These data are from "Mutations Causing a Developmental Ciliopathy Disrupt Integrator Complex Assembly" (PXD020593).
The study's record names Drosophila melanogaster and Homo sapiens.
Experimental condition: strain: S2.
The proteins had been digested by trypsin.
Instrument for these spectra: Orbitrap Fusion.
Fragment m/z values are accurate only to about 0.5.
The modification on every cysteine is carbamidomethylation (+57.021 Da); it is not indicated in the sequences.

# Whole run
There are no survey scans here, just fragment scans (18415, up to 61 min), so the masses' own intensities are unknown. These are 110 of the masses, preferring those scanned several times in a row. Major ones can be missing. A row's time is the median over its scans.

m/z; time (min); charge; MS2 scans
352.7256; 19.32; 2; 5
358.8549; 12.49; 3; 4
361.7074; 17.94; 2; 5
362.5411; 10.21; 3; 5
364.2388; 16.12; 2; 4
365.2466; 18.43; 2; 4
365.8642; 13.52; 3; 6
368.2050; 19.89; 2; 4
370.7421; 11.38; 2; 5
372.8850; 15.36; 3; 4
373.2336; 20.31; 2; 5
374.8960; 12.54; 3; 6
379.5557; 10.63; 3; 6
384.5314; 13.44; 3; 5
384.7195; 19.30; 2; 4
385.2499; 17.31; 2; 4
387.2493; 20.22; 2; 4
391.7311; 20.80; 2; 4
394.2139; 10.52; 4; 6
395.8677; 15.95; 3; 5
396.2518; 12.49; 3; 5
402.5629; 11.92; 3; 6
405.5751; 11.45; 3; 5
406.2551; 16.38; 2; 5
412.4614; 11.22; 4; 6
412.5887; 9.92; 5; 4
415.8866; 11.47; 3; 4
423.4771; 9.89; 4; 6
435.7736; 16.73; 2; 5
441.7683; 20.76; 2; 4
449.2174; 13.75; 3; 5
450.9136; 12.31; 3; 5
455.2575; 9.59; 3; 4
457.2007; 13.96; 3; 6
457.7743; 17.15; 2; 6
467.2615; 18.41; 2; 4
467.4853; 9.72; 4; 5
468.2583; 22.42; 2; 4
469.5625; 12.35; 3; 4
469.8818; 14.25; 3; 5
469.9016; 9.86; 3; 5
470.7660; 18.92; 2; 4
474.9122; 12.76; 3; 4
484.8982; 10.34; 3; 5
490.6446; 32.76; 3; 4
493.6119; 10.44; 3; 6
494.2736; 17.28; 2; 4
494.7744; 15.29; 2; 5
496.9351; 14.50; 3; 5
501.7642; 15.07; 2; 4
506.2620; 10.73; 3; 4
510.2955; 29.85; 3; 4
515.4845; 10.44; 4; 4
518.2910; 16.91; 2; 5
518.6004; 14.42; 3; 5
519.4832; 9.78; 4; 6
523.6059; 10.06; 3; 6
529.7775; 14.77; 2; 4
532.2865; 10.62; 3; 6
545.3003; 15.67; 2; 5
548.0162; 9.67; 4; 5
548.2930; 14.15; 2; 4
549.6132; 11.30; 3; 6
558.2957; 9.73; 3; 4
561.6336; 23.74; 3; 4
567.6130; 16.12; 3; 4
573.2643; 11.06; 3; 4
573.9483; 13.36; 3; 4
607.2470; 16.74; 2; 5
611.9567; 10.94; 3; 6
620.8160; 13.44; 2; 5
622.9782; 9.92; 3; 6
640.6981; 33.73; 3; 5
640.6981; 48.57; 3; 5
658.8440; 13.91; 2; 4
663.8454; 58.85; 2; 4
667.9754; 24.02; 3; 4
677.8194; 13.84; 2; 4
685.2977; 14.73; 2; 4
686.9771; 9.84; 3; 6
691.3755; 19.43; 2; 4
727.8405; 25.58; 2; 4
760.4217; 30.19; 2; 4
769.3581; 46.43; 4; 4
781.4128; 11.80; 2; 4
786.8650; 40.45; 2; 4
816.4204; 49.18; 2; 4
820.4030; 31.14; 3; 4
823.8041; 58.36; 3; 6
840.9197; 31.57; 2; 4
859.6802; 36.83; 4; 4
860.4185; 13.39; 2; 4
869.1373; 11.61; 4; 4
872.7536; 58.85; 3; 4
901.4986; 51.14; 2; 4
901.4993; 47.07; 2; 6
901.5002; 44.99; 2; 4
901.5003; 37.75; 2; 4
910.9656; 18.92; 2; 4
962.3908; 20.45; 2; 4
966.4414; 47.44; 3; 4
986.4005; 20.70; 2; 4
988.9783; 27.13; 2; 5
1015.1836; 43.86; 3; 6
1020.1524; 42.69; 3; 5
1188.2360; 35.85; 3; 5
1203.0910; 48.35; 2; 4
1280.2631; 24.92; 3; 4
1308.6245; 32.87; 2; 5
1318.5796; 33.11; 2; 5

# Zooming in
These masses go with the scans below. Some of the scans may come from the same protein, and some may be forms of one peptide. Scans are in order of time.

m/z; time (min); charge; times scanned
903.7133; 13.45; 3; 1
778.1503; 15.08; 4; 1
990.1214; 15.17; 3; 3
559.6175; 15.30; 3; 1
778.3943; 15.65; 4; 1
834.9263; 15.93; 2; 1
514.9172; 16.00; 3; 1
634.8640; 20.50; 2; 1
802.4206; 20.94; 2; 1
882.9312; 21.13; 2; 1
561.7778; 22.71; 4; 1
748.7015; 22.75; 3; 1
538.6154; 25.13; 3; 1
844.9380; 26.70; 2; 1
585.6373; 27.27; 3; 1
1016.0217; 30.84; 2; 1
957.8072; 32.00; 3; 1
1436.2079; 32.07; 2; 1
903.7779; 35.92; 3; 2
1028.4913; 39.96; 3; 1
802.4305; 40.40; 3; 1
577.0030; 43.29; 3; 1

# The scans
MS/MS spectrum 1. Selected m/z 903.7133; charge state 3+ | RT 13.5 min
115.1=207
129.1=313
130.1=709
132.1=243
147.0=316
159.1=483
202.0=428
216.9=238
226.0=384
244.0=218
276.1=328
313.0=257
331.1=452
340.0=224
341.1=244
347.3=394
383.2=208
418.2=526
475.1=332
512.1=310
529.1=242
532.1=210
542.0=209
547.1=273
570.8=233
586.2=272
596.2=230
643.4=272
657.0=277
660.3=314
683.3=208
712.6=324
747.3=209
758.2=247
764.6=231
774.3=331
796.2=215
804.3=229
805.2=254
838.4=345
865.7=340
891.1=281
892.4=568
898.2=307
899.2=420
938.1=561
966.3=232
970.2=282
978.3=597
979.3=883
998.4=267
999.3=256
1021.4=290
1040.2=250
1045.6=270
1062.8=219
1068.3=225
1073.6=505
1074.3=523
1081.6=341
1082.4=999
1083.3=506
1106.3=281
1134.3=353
Fragment matches: y1 = 147.0 | y2 = 276.1 | y3 = 347.3 | y5 = 532.1 | y6 = 660.3 | y7 = 747.3 | y8 = 804.3 | y10 = 978.3 | y11 = 1106.3 | y21++ = 1082.4 | b2 = 216.9 | b3 = 331.1 | b5 = 547.1 | y1-H2O = 129.1 | y6-NH3 = 643.4 | b3-H2O = 313.0 | b5-H2O = 529.1 | y4 or b4 = 418.2 | imm(W) = 159.1
Best candidate: TDNSEPQN[Deamidated]GNTGWSNQSSGSQNAAEK
How sure: medium, 70%
Close rivals: TDNSEPQNGN[Deamidated]TGWSNQSSGSQNAAEK, very low, 15%
From: TAR DNA-binding protein 43 (TBPH, Q8SXP8)

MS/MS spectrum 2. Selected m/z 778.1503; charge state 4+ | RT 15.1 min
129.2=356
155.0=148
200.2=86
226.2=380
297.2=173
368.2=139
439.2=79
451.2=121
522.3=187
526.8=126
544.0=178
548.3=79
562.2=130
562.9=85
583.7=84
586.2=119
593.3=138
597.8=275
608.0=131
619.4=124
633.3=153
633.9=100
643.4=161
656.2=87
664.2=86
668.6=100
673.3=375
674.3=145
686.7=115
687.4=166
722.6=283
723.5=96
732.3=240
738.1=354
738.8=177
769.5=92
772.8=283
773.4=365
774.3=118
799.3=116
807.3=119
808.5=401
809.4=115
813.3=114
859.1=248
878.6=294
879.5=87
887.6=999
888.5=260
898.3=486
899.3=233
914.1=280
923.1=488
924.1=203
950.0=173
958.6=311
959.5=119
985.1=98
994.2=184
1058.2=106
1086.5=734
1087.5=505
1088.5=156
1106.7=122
Fragment matches: y12 = 1086.5 | y12++ = 544.0 | y13++ = 608.0 | y14++ = 643.4 | y16++ = 722.6 | y17++ = 772.8 | y18++ = 808.5 | y19++ = 859.1 | y20++ = 887.6 | y21++ = 923.1 | y22++ = 958.6 | y23++ = 994.2 | y25++ = 1058.2 | y26++ = 1106.7 | y26+++ = 738.1 | y29+++ = 813.3 | b6 = 673.3 | b9 = 898.3 | b11++ = 526.8 | b12++ = 562.2 | b13++ = 597.8 | b14++ = 633.3 | y1-H2O = 129.2 | b6-NH3 = 656.2 | y24+++ or y15++ = 686.7 | a8 or y18-H2O++ = 799.3 | b6 iso1 = 674.3 | b9 iso1 = 899.3 | y12 iso1 = 1087.5
Best candidate: SKENDVPGAPGAAAAGTATASAKPGPAAATTTATK
How sure: fairly high, 90%
From: non-specific serine/threonine protein kinase (msn, Q9W002)

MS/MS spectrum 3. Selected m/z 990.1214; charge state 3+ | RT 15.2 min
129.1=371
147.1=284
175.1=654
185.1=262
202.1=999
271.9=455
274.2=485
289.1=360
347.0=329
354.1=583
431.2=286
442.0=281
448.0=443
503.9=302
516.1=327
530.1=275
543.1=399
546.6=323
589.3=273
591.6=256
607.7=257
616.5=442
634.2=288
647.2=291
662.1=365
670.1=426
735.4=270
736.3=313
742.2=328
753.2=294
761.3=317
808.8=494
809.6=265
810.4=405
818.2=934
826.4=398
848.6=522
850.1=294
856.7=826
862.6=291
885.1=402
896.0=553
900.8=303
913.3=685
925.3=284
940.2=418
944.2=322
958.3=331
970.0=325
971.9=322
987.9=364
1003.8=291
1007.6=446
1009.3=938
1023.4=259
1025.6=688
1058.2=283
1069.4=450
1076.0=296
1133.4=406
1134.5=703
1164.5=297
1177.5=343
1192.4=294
Fragment matches: no assignments
Best candidate: unknown

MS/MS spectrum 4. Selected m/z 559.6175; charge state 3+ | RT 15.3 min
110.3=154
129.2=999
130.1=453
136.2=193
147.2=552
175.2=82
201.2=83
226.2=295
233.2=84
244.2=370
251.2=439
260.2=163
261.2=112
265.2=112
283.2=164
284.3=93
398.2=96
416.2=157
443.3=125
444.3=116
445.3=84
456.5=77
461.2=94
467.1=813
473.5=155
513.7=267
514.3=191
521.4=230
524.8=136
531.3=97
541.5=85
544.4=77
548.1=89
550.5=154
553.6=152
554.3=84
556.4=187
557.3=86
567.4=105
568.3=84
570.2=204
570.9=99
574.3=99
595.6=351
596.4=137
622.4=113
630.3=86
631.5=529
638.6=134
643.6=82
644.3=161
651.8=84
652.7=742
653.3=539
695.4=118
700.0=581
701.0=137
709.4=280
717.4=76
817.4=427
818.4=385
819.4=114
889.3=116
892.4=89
Fragment matches: y1 = 147.2 | y2 = 260.2 | y4++ = 244.2 | y6 = 717.4 | y9++ = 567.4 | y10++ = 631.5 | y11++ = 700.0 | y11+++ = 467.1 | b3 = 416.2 | b4 = 544.4 | b8++ = 531.3 | b9++ = 595.6 | b10++ = 652.7 | b11++ = 709.4 | y1-H2O = 129.2 | a2 = 251.2 | imm(H) = 110.3 | imm(Y) = 136.2
Best candidate: DYHQRPYTENLLK
How sure: high, 99%
From: non-specific serine/threonine protein kinase (msn, Q9W002)

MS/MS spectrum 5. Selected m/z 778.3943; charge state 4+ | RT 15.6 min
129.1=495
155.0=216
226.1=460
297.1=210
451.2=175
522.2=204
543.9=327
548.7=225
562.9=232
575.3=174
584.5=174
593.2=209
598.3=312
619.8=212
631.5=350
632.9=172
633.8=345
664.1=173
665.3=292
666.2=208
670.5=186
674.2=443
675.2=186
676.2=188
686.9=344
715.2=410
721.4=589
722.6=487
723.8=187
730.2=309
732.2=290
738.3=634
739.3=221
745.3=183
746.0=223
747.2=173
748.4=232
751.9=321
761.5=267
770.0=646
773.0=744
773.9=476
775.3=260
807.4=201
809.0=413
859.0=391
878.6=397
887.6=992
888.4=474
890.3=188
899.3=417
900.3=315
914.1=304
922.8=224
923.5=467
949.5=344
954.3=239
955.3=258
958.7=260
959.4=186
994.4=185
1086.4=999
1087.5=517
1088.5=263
Against scan 2, this peptide measures about 0.98 Da heavier. Recurring here: that scan's y12, y12++, y17++, y19++, y20++, y22++, y23++ and y26+++.
Fragment matches: y12 = 1086.4 | y12++ = 543.9 | y17++ = 773.0 | y19++ = 859.0 | y20++ = 887.6 | y22++ = 958.7 | y23++ = 994.4 | y26+++ = 738.3 | b6 = 674.2 | b9 = 899.3 | b12++ = 562.9 | b13++ = 598.3 | b14++ = 633.8 | b17++ = 748.4 | b33+++ = 955.3 | y1-H2O = 129.1 | y7-NH3 = 676.2 | y24+++ or y15++ = 686.9 | y21++ or y32+++ = 922.8 | b6 iso1 = 675.2 | y12 iso1 = 1087.5
Best candidate: SKEN[Deamidated]DVPGAPGAAAAGTATASAKPGPAAATTTATK
How sure: fairly high, 85%
From: non-specific serine/threonine protein kinase (msn, Q9W002)

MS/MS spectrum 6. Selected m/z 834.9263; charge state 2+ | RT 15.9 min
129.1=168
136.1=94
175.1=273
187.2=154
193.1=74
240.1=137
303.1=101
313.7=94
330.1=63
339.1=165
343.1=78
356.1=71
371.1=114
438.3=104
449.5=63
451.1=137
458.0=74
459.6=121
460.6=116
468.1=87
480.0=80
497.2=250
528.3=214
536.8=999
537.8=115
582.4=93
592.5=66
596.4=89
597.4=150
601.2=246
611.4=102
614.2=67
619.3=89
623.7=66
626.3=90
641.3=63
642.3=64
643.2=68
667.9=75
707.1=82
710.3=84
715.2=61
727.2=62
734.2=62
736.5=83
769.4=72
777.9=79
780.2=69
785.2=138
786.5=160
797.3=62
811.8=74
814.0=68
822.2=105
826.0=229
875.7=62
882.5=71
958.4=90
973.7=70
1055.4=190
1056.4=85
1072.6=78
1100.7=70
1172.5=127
Fragment matches: y1 = 175.1 | y2 = 303.1 | y4 = 497.2 | y10 = 1072.6 | y10++ = 536.8 | y11++ = 601.2 | b2 = 240.1 | b3 = 339.1 | b4 = 468.1 | b5 = 597.4 | b11 = 1172.5 | b4-NH3 = 451.1 | b7-NH3 = 734.2 | precursor-H2O++ = 826.0
Best candidate: [Gln->pyro-Glu]-QQVEEPGPPARPPQR
How sure: high, 99%
From: non-specific serine/threonine protein kinase (msn, Q9W002)

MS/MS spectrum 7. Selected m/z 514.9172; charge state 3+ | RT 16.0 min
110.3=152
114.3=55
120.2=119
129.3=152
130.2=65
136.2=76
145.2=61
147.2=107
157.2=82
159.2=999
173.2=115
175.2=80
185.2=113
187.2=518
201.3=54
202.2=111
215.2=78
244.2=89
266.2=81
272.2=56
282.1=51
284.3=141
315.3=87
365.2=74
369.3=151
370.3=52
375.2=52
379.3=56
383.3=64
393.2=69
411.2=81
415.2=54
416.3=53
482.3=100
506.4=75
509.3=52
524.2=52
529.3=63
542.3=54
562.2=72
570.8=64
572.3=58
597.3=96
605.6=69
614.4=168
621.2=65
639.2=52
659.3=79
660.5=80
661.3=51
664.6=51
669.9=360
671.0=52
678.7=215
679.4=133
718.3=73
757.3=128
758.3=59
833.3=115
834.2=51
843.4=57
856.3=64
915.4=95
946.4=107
Fragment matches: y1 = 147.2 | y2 = 284.3 | y3 = 415.2 | y9++ = 542.3 | y10++ = 570.8 | y11++ = 614.4 | b2 = 187.2 | b4++ = 202.2 | b6 = 597.3 | y2-H2O = 266.2 | y12-H2O++ = 669.9 | b10-H2O++ = 482.3 | a2 = 159.2 | imm(H) = 110.3 | imm(F) = 120.2
Best candidate: SVESGHLDGVFMHK
How sure: high, 99%
From: non-specific serine/threonine protein kinase (msn, Q9W002)

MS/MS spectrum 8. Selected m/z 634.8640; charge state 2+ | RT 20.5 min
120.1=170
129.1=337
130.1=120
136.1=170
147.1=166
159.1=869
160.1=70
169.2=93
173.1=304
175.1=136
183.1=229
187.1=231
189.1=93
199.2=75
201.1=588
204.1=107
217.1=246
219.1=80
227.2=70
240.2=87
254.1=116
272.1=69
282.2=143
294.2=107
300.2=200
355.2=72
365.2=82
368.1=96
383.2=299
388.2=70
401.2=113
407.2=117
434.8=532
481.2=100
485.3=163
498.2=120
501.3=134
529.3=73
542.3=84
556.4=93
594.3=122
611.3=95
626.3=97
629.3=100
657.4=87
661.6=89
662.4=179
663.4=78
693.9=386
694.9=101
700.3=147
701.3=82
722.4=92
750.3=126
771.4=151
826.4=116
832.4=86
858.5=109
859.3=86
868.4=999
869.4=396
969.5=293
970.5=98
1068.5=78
Fragment matches: y1 = 147.1 | y3 = 388.2 | y4 = 501.3 | y5 = 629.3 | y6 = 700.3 | y7 = 771.4 | y8 = 868.4 | y8++ = 434.8 | y9 = 969.5 | y9++ = 485.3 | y10 = 1068.5 | b2 = 201.1 | b3 = 300.2 | b4 = 401.2 | b5 = 498.2 | y1-H2O = 129.1 | y5-H2O = 611.3 | b2-H2O = 183.1 | b3-H2O = 282.2 | b4-H2O = 383.2 | b8-H2O = 750.3 | a2 = 173.1 | a3 = 272.1 | y6 iso1 = 701.3 | y8 iso1 = 869.4 | y9 iso1 = 970.5
Best candidate: EAVTPAAQLLQK
How sure: high, 99%
From: RH49436p (msi, Q8MS04)

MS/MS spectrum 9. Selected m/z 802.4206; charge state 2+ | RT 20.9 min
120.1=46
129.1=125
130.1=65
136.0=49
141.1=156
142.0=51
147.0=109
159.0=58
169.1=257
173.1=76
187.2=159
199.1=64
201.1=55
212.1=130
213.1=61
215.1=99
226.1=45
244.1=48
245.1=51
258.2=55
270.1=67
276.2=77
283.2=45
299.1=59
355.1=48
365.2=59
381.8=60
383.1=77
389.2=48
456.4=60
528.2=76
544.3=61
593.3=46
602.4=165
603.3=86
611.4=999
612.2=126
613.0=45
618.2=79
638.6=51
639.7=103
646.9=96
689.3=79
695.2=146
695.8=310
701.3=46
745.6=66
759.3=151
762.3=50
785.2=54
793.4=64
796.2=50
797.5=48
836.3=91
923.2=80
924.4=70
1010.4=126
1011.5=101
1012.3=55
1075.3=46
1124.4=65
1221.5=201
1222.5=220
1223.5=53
Fragment matches: y1 = 147.0 | y2 = 276.2 | y3 = 389.2 | y5 = 618.2 | y6 = 689.3 | y7 = 836.3 | y8 = 923.2 | y9 = 1010.4 | y10 = 1124.4 | y11 = 1221.5 | y11++ = 611.4 | y12++ = 646.9 | y13++ = 695.8 | b2 = 215.1 | b4 = 383.1 | y1-H2O = 129.1 | y11-H2O++ = 602.4 | b4-H2O = 365.2 | a2 = 187.2 | a4 = 355.1 | precursor-H2O++ = 793.4 | imm(F) = 120.1 | y9 iso1 = 1011.5
Best candidate: LTPAPNSSFATQLEK
How sure: high, 99%
From: LD29420p (11723, Q9VQ77)

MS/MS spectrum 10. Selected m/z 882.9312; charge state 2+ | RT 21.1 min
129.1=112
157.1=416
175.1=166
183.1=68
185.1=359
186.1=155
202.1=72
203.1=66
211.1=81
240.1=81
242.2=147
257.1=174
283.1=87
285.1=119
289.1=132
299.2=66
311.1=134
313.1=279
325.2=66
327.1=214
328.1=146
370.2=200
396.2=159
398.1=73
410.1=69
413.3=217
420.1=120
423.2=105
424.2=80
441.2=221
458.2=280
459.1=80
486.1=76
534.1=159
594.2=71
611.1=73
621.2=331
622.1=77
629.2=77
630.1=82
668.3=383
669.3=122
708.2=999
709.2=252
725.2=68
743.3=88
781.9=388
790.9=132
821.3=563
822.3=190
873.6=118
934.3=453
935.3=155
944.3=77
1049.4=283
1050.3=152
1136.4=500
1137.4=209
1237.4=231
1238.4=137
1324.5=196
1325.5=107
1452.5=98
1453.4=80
Fragment matches: y1 = 175.1 | y2 = 289.1 | y3 = 420.1 | y4 = 534.1 | y5 = 621.2 | y6 = 708.2 | y7 = 821.3 | y8 = 934.3 | y9 = 1049.4 | y10 = 1136.4 | y11 = 1237.4 | y12 = 1324.5 | y14 = 1452.5 | y15++ = 790.9 | b2 = 185.1 | b3 = 313.1 | b4 = 370.2 | b5 = 441.2 | b7 = 629.2 | b10 = 944.3 | y15-H2O++ = 781.9 | b5-H2O = 423.2 | b7-H2O = 611.1 | a2 = 157.1 | a3 = 285.1 | a5 = 413.3 | precursor-H2O++ = 873.6 | y5 iso1 = 622.1 | y6 iso1 = 709.2 | y7 iso1 = 822.3 | y8 iso1 = 935.3 | y9 iso1 = 1050.3 | y10 iso1 = 1137.4 | y11 iso1 = 1238.4 | y12 iso1 = 1325.5 | y14 iso1 = 1453.4
Best candidate: ALQGASTSDLLSSNMNR
How sure: high, 99%
From: LD06557p (mip40, Q7K159)

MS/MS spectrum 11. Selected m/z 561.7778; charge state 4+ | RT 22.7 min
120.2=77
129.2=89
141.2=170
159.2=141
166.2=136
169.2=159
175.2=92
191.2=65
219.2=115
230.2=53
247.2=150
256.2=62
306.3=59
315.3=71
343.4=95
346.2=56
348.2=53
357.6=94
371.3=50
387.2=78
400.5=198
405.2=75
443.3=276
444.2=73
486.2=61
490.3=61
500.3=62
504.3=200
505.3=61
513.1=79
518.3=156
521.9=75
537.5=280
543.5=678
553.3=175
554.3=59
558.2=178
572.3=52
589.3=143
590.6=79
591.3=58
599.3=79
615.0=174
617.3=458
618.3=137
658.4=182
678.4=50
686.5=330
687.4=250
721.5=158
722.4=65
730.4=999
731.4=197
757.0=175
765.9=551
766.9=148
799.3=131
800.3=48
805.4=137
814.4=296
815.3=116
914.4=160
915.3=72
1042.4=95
Fragment matches: y1 = 175.2 | y2 = 306.3 | y3 = 443.3 | y4 = 558.2 | y6 = 799.3 | y6++ = 400.5 | y7 = 914.4 | y8++ = 521.9 | y9++ = 615.0 | y10++ = 658.4 | y12++ = 730.4 | y13++ = 765.9 | y14++ = 814.4 | y14+++ = 543.5 | b2 = 247.2 | b3 = 346.2 | b5 = 504.3 | b6 = 617.3 | y12-H2O++ = 721.5 | y13-H2O++ = 757.0 | y14-H2O++ = 805.4 | b5-H2O = 486.2 | b6-H2O = 599.3 | a2 = 219.2 | a6 = 589.3 | y5 or y11++ = 686.5 | imm(W) = 159.2 | y3 iso1 = 444.2 | b5 iso1 = 505.3 | b6 iso1 = 618.3 | y6 iso1 = 800.3 | y7 iso1 = 915.3
Best candidate: VM[Oxidation]VTGLPASGSWQDLKDHMR
How sure: high, 99%
From: LD40489p (SF2, Q9V3W7)

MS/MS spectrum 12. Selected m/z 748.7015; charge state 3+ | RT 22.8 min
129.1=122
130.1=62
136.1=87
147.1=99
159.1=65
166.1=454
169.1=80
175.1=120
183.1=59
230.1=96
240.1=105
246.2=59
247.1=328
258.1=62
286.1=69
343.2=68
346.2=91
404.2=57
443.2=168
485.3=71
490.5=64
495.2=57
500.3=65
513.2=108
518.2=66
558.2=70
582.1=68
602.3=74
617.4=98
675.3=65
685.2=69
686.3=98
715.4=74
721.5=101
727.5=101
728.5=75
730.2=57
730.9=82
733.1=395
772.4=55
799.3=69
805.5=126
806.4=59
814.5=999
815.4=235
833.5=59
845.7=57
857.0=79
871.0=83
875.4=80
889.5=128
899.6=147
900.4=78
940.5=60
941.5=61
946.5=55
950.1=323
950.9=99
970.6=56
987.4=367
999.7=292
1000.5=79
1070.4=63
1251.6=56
The same neutral mass as scan 11, at another charge and at about the same time. Recurring here: scan 11's b2, b3, b6, y1, y3, y4, y6 and y14++.
Fragment matches: y1 = 175.1 | y3 = 443.2 | y4 = 558.2 | y5 = 686.3 | y6 = 799.3 | y14++ = 814.5 | y15++ = 871.0 | y16++ = 899.6 | y17++ = 950.1 | y18++ = 999.7 | b2 = 247.1 | b3 = 346.2 | b6 = 617.4 | y12-H2O++ = 721.5 | y14-H2O++ = 805.5 | b2-NH3 = 230.1 | imm(W) = 159.1
Best candidate: VM[Oxidation]VTGLPASGSWQDLKDHMR
How sure: high, 99%
From: LD40489p (SF2, Q9V3W7)

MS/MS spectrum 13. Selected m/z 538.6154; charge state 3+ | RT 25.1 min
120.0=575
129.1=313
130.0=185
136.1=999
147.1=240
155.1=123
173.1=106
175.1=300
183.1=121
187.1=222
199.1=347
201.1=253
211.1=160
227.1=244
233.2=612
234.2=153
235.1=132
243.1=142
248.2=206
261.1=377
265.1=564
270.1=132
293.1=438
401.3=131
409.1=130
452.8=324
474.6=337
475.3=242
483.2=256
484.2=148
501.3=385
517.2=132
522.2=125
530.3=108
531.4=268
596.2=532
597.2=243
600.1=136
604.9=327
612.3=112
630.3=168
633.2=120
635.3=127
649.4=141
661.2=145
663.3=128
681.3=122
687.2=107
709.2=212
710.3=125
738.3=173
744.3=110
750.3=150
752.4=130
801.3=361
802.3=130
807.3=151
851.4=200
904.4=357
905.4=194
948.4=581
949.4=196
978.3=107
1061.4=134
Fragment matches: y1 = 175.1 | y4 = 501.3 | y5 = 630.3 | y6 = 744.3 | y7 = 801.3 | y7++ = 401.3 | y8 = 948.4 | y8++ = 474.6 | y9 = 1061.4 | y9++ = 531.4 | y10++ = 604.9 | y11++ = 661.2 | b2 = 293.1 | y5-H2O = 612.3 | a2 = 265.1 | imm(F) = 120.0 | imm(Y) = 136.1 | y7 iso1 = 802.3 | y8 iso1 = 949.4
Best candidate: YELFIFGNEPTKR
How sure: high, 99%
From: Ankyrin repeat and LEM domain-containing protein 2 homolog (Ankle2, Q8MQX9)

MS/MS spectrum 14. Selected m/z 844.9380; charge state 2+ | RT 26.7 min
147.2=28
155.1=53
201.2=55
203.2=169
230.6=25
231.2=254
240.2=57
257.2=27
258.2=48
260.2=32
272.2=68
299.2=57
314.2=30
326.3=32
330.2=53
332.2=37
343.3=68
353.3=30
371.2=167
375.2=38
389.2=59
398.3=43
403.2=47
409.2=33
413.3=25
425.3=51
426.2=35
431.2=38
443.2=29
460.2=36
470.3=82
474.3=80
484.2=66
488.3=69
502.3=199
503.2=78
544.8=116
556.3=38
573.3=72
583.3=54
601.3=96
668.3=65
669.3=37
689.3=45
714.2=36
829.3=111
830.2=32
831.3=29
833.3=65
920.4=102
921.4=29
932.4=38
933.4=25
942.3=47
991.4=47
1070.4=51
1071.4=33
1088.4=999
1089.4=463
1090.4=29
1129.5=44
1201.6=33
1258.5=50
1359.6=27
Fragment matches: y1 = 147.2 | y2 = 260.2 | y3 = 375.2 | y4 = 503.2 | y5 = 689.3 | y7 = 833.3 | y8 = 920.4 | y9 = 991.4 | y10 = 1088.4 | y10++ = 544.8 | y11 = 1201.6 | y13 = 1359.6 | b2 = 231.2 | b3 = 330.2 | b4 = 431.2 | b5 = 488.3 | b6 = 601.3 | y10-H2O = 1070.4 | b4-H2O = 413.3 | b5-H2O = 470.3 | b6-H2O = 583.3 | a2 = 203.2 | a4 = 403.2 | a5 = 460.2 | a6 = 573.3 | y8 iso1 = 921.4 | y10 iso1 = 1089.4
Best candidate: VMVTGLPASGSWQDLK
How sure: high, 99%
From: LD40489p (SF2, Q9V3W7)

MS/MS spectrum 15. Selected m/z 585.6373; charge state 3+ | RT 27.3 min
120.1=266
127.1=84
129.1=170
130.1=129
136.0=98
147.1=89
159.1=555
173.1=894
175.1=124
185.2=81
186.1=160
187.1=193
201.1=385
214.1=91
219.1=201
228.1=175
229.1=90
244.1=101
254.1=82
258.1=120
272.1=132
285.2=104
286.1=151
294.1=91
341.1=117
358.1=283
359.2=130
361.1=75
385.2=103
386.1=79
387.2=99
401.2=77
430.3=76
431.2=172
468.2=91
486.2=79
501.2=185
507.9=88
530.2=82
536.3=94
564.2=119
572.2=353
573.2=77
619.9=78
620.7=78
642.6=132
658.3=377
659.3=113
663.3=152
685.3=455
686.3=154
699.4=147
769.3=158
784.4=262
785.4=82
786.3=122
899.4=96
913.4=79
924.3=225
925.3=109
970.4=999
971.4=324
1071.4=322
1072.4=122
Fragment matches: y1 = 147.1 | y2 = 294.1 | y3 = 431.2 | y4 = 530.2 | y6 = 658.3 | y7 = 786.3 | y8 = 899.4 | y9++ = 507.9 | y10 = 1071.4 | y10++ = 536.3 | y12++ = 642.6 | y13++ = 699.4 | b3 = 358.1 | b13++ = 663.3 | y1-H2O = 129.1 | y7-NH3 = 769.3 | b3-NH3 = 341.1 | imm(F) = 120.1 | imm(W) = 159.1 | y6 iso1 = 659.3 | y10 iso1 = 1072.4
Best candidate: NGWINVGDLQGAVHFK
How sure: high, 99%
From: non-specific serine/threonine protein kinase (msn, Q9W002)

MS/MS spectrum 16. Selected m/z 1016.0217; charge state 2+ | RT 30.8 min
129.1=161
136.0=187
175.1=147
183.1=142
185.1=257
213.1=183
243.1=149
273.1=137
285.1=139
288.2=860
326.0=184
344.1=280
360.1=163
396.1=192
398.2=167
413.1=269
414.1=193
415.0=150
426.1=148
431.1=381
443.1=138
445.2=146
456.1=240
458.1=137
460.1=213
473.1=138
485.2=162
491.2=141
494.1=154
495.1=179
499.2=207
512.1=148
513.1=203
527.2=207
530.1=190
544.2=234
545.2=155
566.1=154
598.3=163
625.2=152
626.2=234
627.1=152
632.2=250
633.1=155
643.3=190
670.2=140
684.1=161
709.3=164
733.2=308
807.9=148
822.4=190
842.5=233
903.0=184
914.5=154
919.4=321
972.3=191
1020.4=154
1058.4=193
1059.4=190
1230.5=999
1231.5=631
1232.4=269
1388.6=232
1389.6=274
Fragment matches: y1 = 175.1 | y2 = 288.2 | y4 = 460.1 | y6 = 733.2 | y7 = 919.4 | y8 = 1020.4 | y10 = 1230.5 | y12 = 1388.6 | b5 = 473.1 | b6 = 544.2 | b7 = 643.3 | y4-NH3 = 443.1 | b2-H2O = 183.1 | b5-NH3 = 456.1 | b6-NH3 = 527.2 | b7-H2O = 625.2 | b7-NH3 = 626.2 | a5 = 445.2 | y10 iso1 = 1231.5
Best candidate: ISSANAVSAPLTWCIGDLR
How sure: high, 99%
From: Mediator of RNA polymerase II transcription subunit 4 (MED4, Q9VS38)

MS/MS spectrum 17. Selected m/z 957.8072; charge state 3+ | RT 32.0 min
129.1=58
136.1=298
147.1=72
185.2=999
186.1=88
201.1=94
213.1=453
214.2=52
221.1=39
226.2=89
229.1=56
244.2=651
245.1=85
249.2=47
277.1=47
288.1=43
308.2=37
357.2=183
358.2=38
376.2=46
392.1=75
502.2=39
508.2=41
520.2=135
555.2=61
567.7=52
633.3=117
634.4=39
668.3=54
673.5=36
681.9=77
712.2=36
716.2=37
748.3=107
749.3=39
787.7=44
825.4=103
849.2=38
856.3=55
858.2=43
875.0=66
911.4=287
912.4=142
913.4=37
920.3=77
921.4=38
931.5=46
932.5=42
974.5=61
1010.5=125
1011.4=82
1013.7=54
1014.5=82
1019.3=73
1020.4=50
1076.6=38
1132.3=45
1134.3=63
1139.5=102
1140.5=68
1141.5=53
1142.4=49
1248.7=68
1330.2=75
Fragment matches: y1 = 147.1 | y2 = 244.2 | y3 = 357.2 | y5 = 633.3 | y6 = 748.3 | y7 = 911.4 | y8 = 1010.5 | y9 = 1139.5 | y17++ = 974.5 | y19++ = 1076.6 | y23++ = 1248.7 | y24++ = 1330.2 | b2 = 213.1 | b3 = 376.2 | b15++ = 787.7 | b18++ = 931.5 | y1-H2O = 129.1 | y2-H2O = 226.2 | a2 = 185.2 | y4 or b5 = 520.2 | imm(Y) = 136.1 | y5 iso1 = 634.4 | y7 iso1 = 912.4 | y8 iso1 = 1011.4 | y9 iso1 = 1140.5
Best candidate: VIYGSAEGFHAVDLDSAEVYDIYLPK
How sure: high, 99%
From: non-specific serine/threonine protein kinase (msn, Q9W002)

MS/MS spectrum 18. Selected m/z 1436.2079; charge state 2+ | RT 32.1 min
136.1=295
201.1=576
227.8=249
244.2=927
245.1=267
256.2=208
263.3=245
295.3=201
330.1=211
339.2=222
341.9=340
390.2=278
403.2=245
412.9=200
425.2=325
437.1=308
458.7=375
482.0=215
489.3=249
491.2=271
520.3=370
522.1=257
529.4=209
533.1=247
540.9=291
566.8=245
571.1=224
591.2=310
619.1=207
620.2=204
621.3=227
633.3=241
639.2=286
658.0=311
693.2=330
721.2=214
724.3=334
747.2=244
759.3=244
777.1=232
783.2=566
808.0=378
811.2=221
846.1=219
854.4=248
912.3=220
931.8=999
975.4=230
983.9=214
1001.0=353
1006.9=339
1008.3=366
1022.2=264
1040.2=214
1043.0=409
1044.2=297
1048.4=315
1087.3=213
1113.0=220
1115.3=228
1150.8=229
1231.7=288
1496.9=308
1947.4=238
Fragment matches: y2 = 244.2 | y5 = 633.3 | y18++ = 1048.4 | b6 = 591.2 | b12 = 1231.7 | y3-H2O = 339.2 | b8-H2O = 759.3 | y4 or b5 = 520.3 | imm(Y) = 136.1
Best candidate: VIYGSAEGFHAVDLDSAEVYDIYLPK
How sure: fairly high, 90%
From: non-specific serine/threonine protein kinase (msn, Q9W002)

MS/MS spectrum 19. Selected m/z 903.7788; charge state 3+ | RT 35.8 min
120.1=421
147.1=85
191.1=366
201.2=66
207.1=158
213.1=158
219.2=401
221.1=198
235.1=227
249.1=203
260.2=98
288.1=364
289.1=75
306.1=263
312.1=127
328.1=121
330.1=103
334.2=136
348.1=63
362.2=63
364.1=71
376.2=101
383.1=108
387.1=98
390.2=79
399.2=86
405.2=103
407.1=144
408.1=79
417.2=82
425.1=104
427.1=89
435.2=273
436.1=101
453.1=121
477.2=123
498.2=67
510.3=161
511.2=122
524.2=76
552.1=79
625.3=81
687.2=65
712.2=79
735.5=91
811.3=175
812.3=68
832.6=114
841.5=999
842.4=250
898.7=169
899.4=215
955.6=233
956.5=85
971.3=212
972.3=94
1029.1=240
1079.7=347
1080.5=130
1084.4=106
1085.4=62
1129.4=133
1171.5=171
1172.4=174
Fragment matches: y1 = 147.1 | y2 = 260.2 | y4 = 510.3 | y5 = 625.3 | y7 = 811.3 | y8 = 971.3 | y9 = 1084.4 | y10 = 1171.5 | y13++ = 735.5 | y15++ = 841.5 | y17++ = 955.6 | y18++ = 1029.1 | y19++ = 1079.7 | y20++ = 1129.4 | b2 = 219.2 | b3 = 306.1 | b4 = 453.1 | b5 = 552.1 | b3-H2O = 288.1 | b4-H2O = 435.2 | a2 = 191.1 | a4 = 425.1 | a5 = 524.2 | imm(F) = 120.1 | b4-H2O iso1 = 436.1 | y7 iso1 = 812.3 | y8 iso1 = 972.3 | y9 iso1 = 1085.4
Best candidate: AFSFVTFLDPDVAQSLCGEDHIIK
How sure: high, 99%
From: TAR DNA-binding protein 43 (TBPH, Q8SXP8)

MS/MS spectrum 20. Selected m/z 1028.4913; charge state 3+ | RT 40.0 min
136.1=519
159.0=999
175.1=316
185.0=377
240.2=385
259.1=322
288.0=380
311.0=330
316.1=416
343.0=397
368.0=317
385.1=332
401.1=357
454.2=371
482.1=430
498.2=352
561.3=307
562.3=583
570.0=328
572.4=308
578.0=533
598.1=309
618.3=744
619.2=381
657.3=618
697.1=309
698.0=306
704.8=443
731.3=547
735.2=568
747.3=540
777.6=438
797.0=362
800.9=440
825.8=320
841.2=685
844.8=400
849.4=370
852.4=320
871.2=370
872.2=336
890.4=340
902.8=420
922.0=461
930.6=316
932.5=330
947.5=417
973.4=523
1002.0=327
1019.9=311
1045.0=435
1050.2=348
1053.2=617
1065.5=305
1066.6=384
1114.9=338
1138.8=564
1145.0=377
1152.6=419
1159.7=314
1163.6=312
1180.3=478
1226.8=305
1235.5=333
Fragment matches: y9 = 1138.8 | y10 = 1235.5 | b3 = 316.1 | y1 or a2 = 175.1
Best candidate: SDLWSLGITALEM[Oxidation]AESQPPLCDLHPMR
How sure: fairly high, 90%
From: non-specific serine/threonine protein kinase (msn, Q9W002)

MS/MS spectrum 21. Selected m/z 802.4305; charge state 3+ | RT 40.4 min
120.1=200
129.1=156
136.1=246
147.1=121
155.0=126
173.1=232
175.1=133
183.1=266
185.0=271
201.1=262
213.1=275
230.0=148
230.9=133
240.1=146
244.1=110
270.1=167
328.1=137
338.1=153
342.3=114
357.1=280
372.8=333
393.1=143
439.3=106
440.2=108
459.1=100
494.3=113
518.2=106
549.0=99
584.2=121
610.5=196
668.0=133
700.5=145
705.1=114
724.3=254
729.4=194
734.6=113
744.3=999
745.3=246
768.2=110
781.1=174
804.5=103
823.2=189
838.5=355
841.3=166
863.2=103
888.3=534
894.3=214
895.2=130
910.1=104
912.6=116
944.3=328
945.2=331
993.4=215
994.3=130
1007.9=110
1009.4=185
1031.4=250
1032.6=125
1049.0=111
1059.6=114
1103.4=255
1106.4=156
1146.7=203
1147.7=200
Fragment matches: y1 = 175.1 | y6 = 823.2 | y7 = 894.3 | y8 = 993.4 | y9 = 1106.4 | y10++ = 610.5 | y11++ = 668.0 | y12++ = 724.3 | y13++ = 781.1 | y14++ = 838.5 | y15++ = 888.3 | y16++ = 944.3 | y17++ = 1009.4 | y18++ = 1059.6 | y19++ = 1103.4 | y20++ = 1146.7 | b2 = 201.1 | b5 = 518.2 | b3-H2O = 270.1 | a2 = 173.1 | imm(F) = 120.1 | y7 iso1 = 895.2 | y8 iso1 = 994.3
Best candidate: ISSTELVDLLDLLVAKDEEFR
How sure: high, 99%
From: Mediator of RNA polymerase II transcription subunit 4 (MED4, Q9VS38)

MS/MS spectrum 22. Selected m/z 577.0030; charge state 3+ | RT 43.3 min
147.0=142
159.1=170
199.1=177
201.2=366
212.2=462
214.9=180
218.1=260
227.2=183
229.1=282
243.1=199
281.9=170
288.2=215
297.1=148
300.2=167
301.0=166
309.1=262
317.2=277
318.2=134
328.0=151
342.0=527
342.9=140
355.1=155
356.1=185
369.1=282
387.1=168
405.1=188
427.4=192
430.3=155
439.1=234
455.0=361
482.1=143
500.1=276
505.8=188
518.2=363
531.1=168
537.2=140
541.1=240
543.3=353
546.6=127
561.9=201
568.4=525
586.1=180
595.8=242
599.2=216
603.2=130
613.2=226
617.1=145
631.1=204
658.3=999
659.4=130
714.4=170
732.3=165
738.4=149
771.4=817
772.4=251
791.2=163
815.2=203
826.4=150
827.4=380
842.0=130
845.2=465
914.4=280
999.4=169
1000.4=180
Compared with scan 21, this peptide measures about 676.28 Da lighter. Shared peaks include that scan's b2 and b5. Shifted by that mass: scan 21's y6 to 147.0 (y1 here), y7 to 218.1 (y2 here), y8 to 317.2 (y3 here), y9 to 430.3 (y4 here).
Fragment matches: y1 = 147.0 | y2 = 218.1 | y3 = 317.2 | y4 = 430.3 | y5 = 543.3 | y6 = 658.3 | y7 = 771.4 | y9 = 999.4 | b2 = 201.2 | b3 = 288.2 | b5 = 518.2 | b6 = 631.1 | b8 = 845.2 | b6-H2O = 613.2 | b8-H2O = 827.4 | y6 iso1 = 659.4 | y7 iso1 = 772.4
Best candidate: ISSTELVDLLDLLVAK
How sure: high, 99%
From: Mediator of RNA polymerase II transcription subunit 4 (MED4, Q9VS38)

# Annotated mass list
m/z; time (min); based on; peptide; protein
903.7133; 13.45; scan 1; TDNSEPQN[Deamidated]GNTGWSNQSSGSQNAAEK (uncertain); TBPH
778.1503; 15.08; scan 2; SKENDVPGAPGAAAAGTATASAKPGPAAATTTATK; msn
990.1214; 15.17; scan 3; unknown; -
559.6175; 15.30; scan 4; DYHQRPYTENLLK; msn
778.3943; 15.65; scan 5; SKEN[Deamidated]DVPGAPGAAAAGTATASAKPGPAAATTTATK; msn
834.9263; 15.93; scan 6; [Gln->pyro-Glu]-QQVEEPGPPARPPQR; msn
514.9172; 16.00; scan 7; SVESGHLDGVFMHK; msn
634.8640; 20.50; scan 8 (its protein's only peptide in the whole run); EAVTPAAQLLQK; msi (rests on one peptide)
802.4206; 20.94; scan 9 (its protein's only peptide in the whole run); LTPAPNSSFATQLEK; LD29420p (Q9VQ77) (rests on one peptide)
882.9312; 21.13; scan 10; ALQGASTSDLLSSNMNR; mip40
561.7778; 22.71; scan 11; VM[Oxidation]VTGLPASGSWQDLKDHMR; SF2
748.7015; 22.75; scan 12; VM[Oxidation]VTGLPASGSWQDLKDHMR; SF2
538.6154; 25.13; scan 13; YELFIFGNEPTKR; Ankle2
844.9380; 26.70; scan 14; VMVTGLPASGSWQDLK; SF2
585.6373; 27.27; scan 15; NGWINVGDLQGAVHFK; msn
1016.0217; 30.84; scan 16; ISSANAVSAPLTWCIGDLR; MED4
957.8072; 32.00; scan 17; VIYGSAEGFHAVDLDSAEVYDIYLPK; msn
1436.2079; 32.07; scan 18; VIYGSAEGFHAVDLDSAEVYDIYLPK; msn
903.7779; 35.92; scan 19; AFSFVTFLDPDVAQSLCGEDHIIK; TBPH
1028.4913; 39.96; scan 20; SDLWSLGITALEM[Oxidation]AESQPPLCDLHPMR; msn
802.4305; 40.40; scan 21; ISSTELVDLLDLLVAKDEEFR; MED4
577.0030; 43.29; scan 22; ISSTELVDLLDLLVAK; MED4

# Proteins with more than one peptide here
- Scans 1 and 19: 2 peptides of TAR DNA-binding protein 43 (TBPH, Q8SXP8). These scans cover residues 229-252 and 502-527 of its 531 residues.
- Scans 2, 4, 5, 6, 7, 15, 17, 18 and 20: 7 peptides of non-specific serine/threonine protein kinase (msn, Q9W002). These scans cover residues 221-247, 280-292, 446-460, 868-902, 1277-1292, 1351-1376 and 1450-1463 of its 1504 residues.
- Scans 11, 12 and 14: 2 peptides of LD40489p (SF2, Q9V3W7). These scans cover residues 117-136 of its 255 residues.
- Scans 16, 21 and 22: 3 peptides of Mediator of RNA polymerase II transcription subunit 4 (MED4, Q9VS38). These scans cover residues 33-53 and 131-149 of its 258 residues.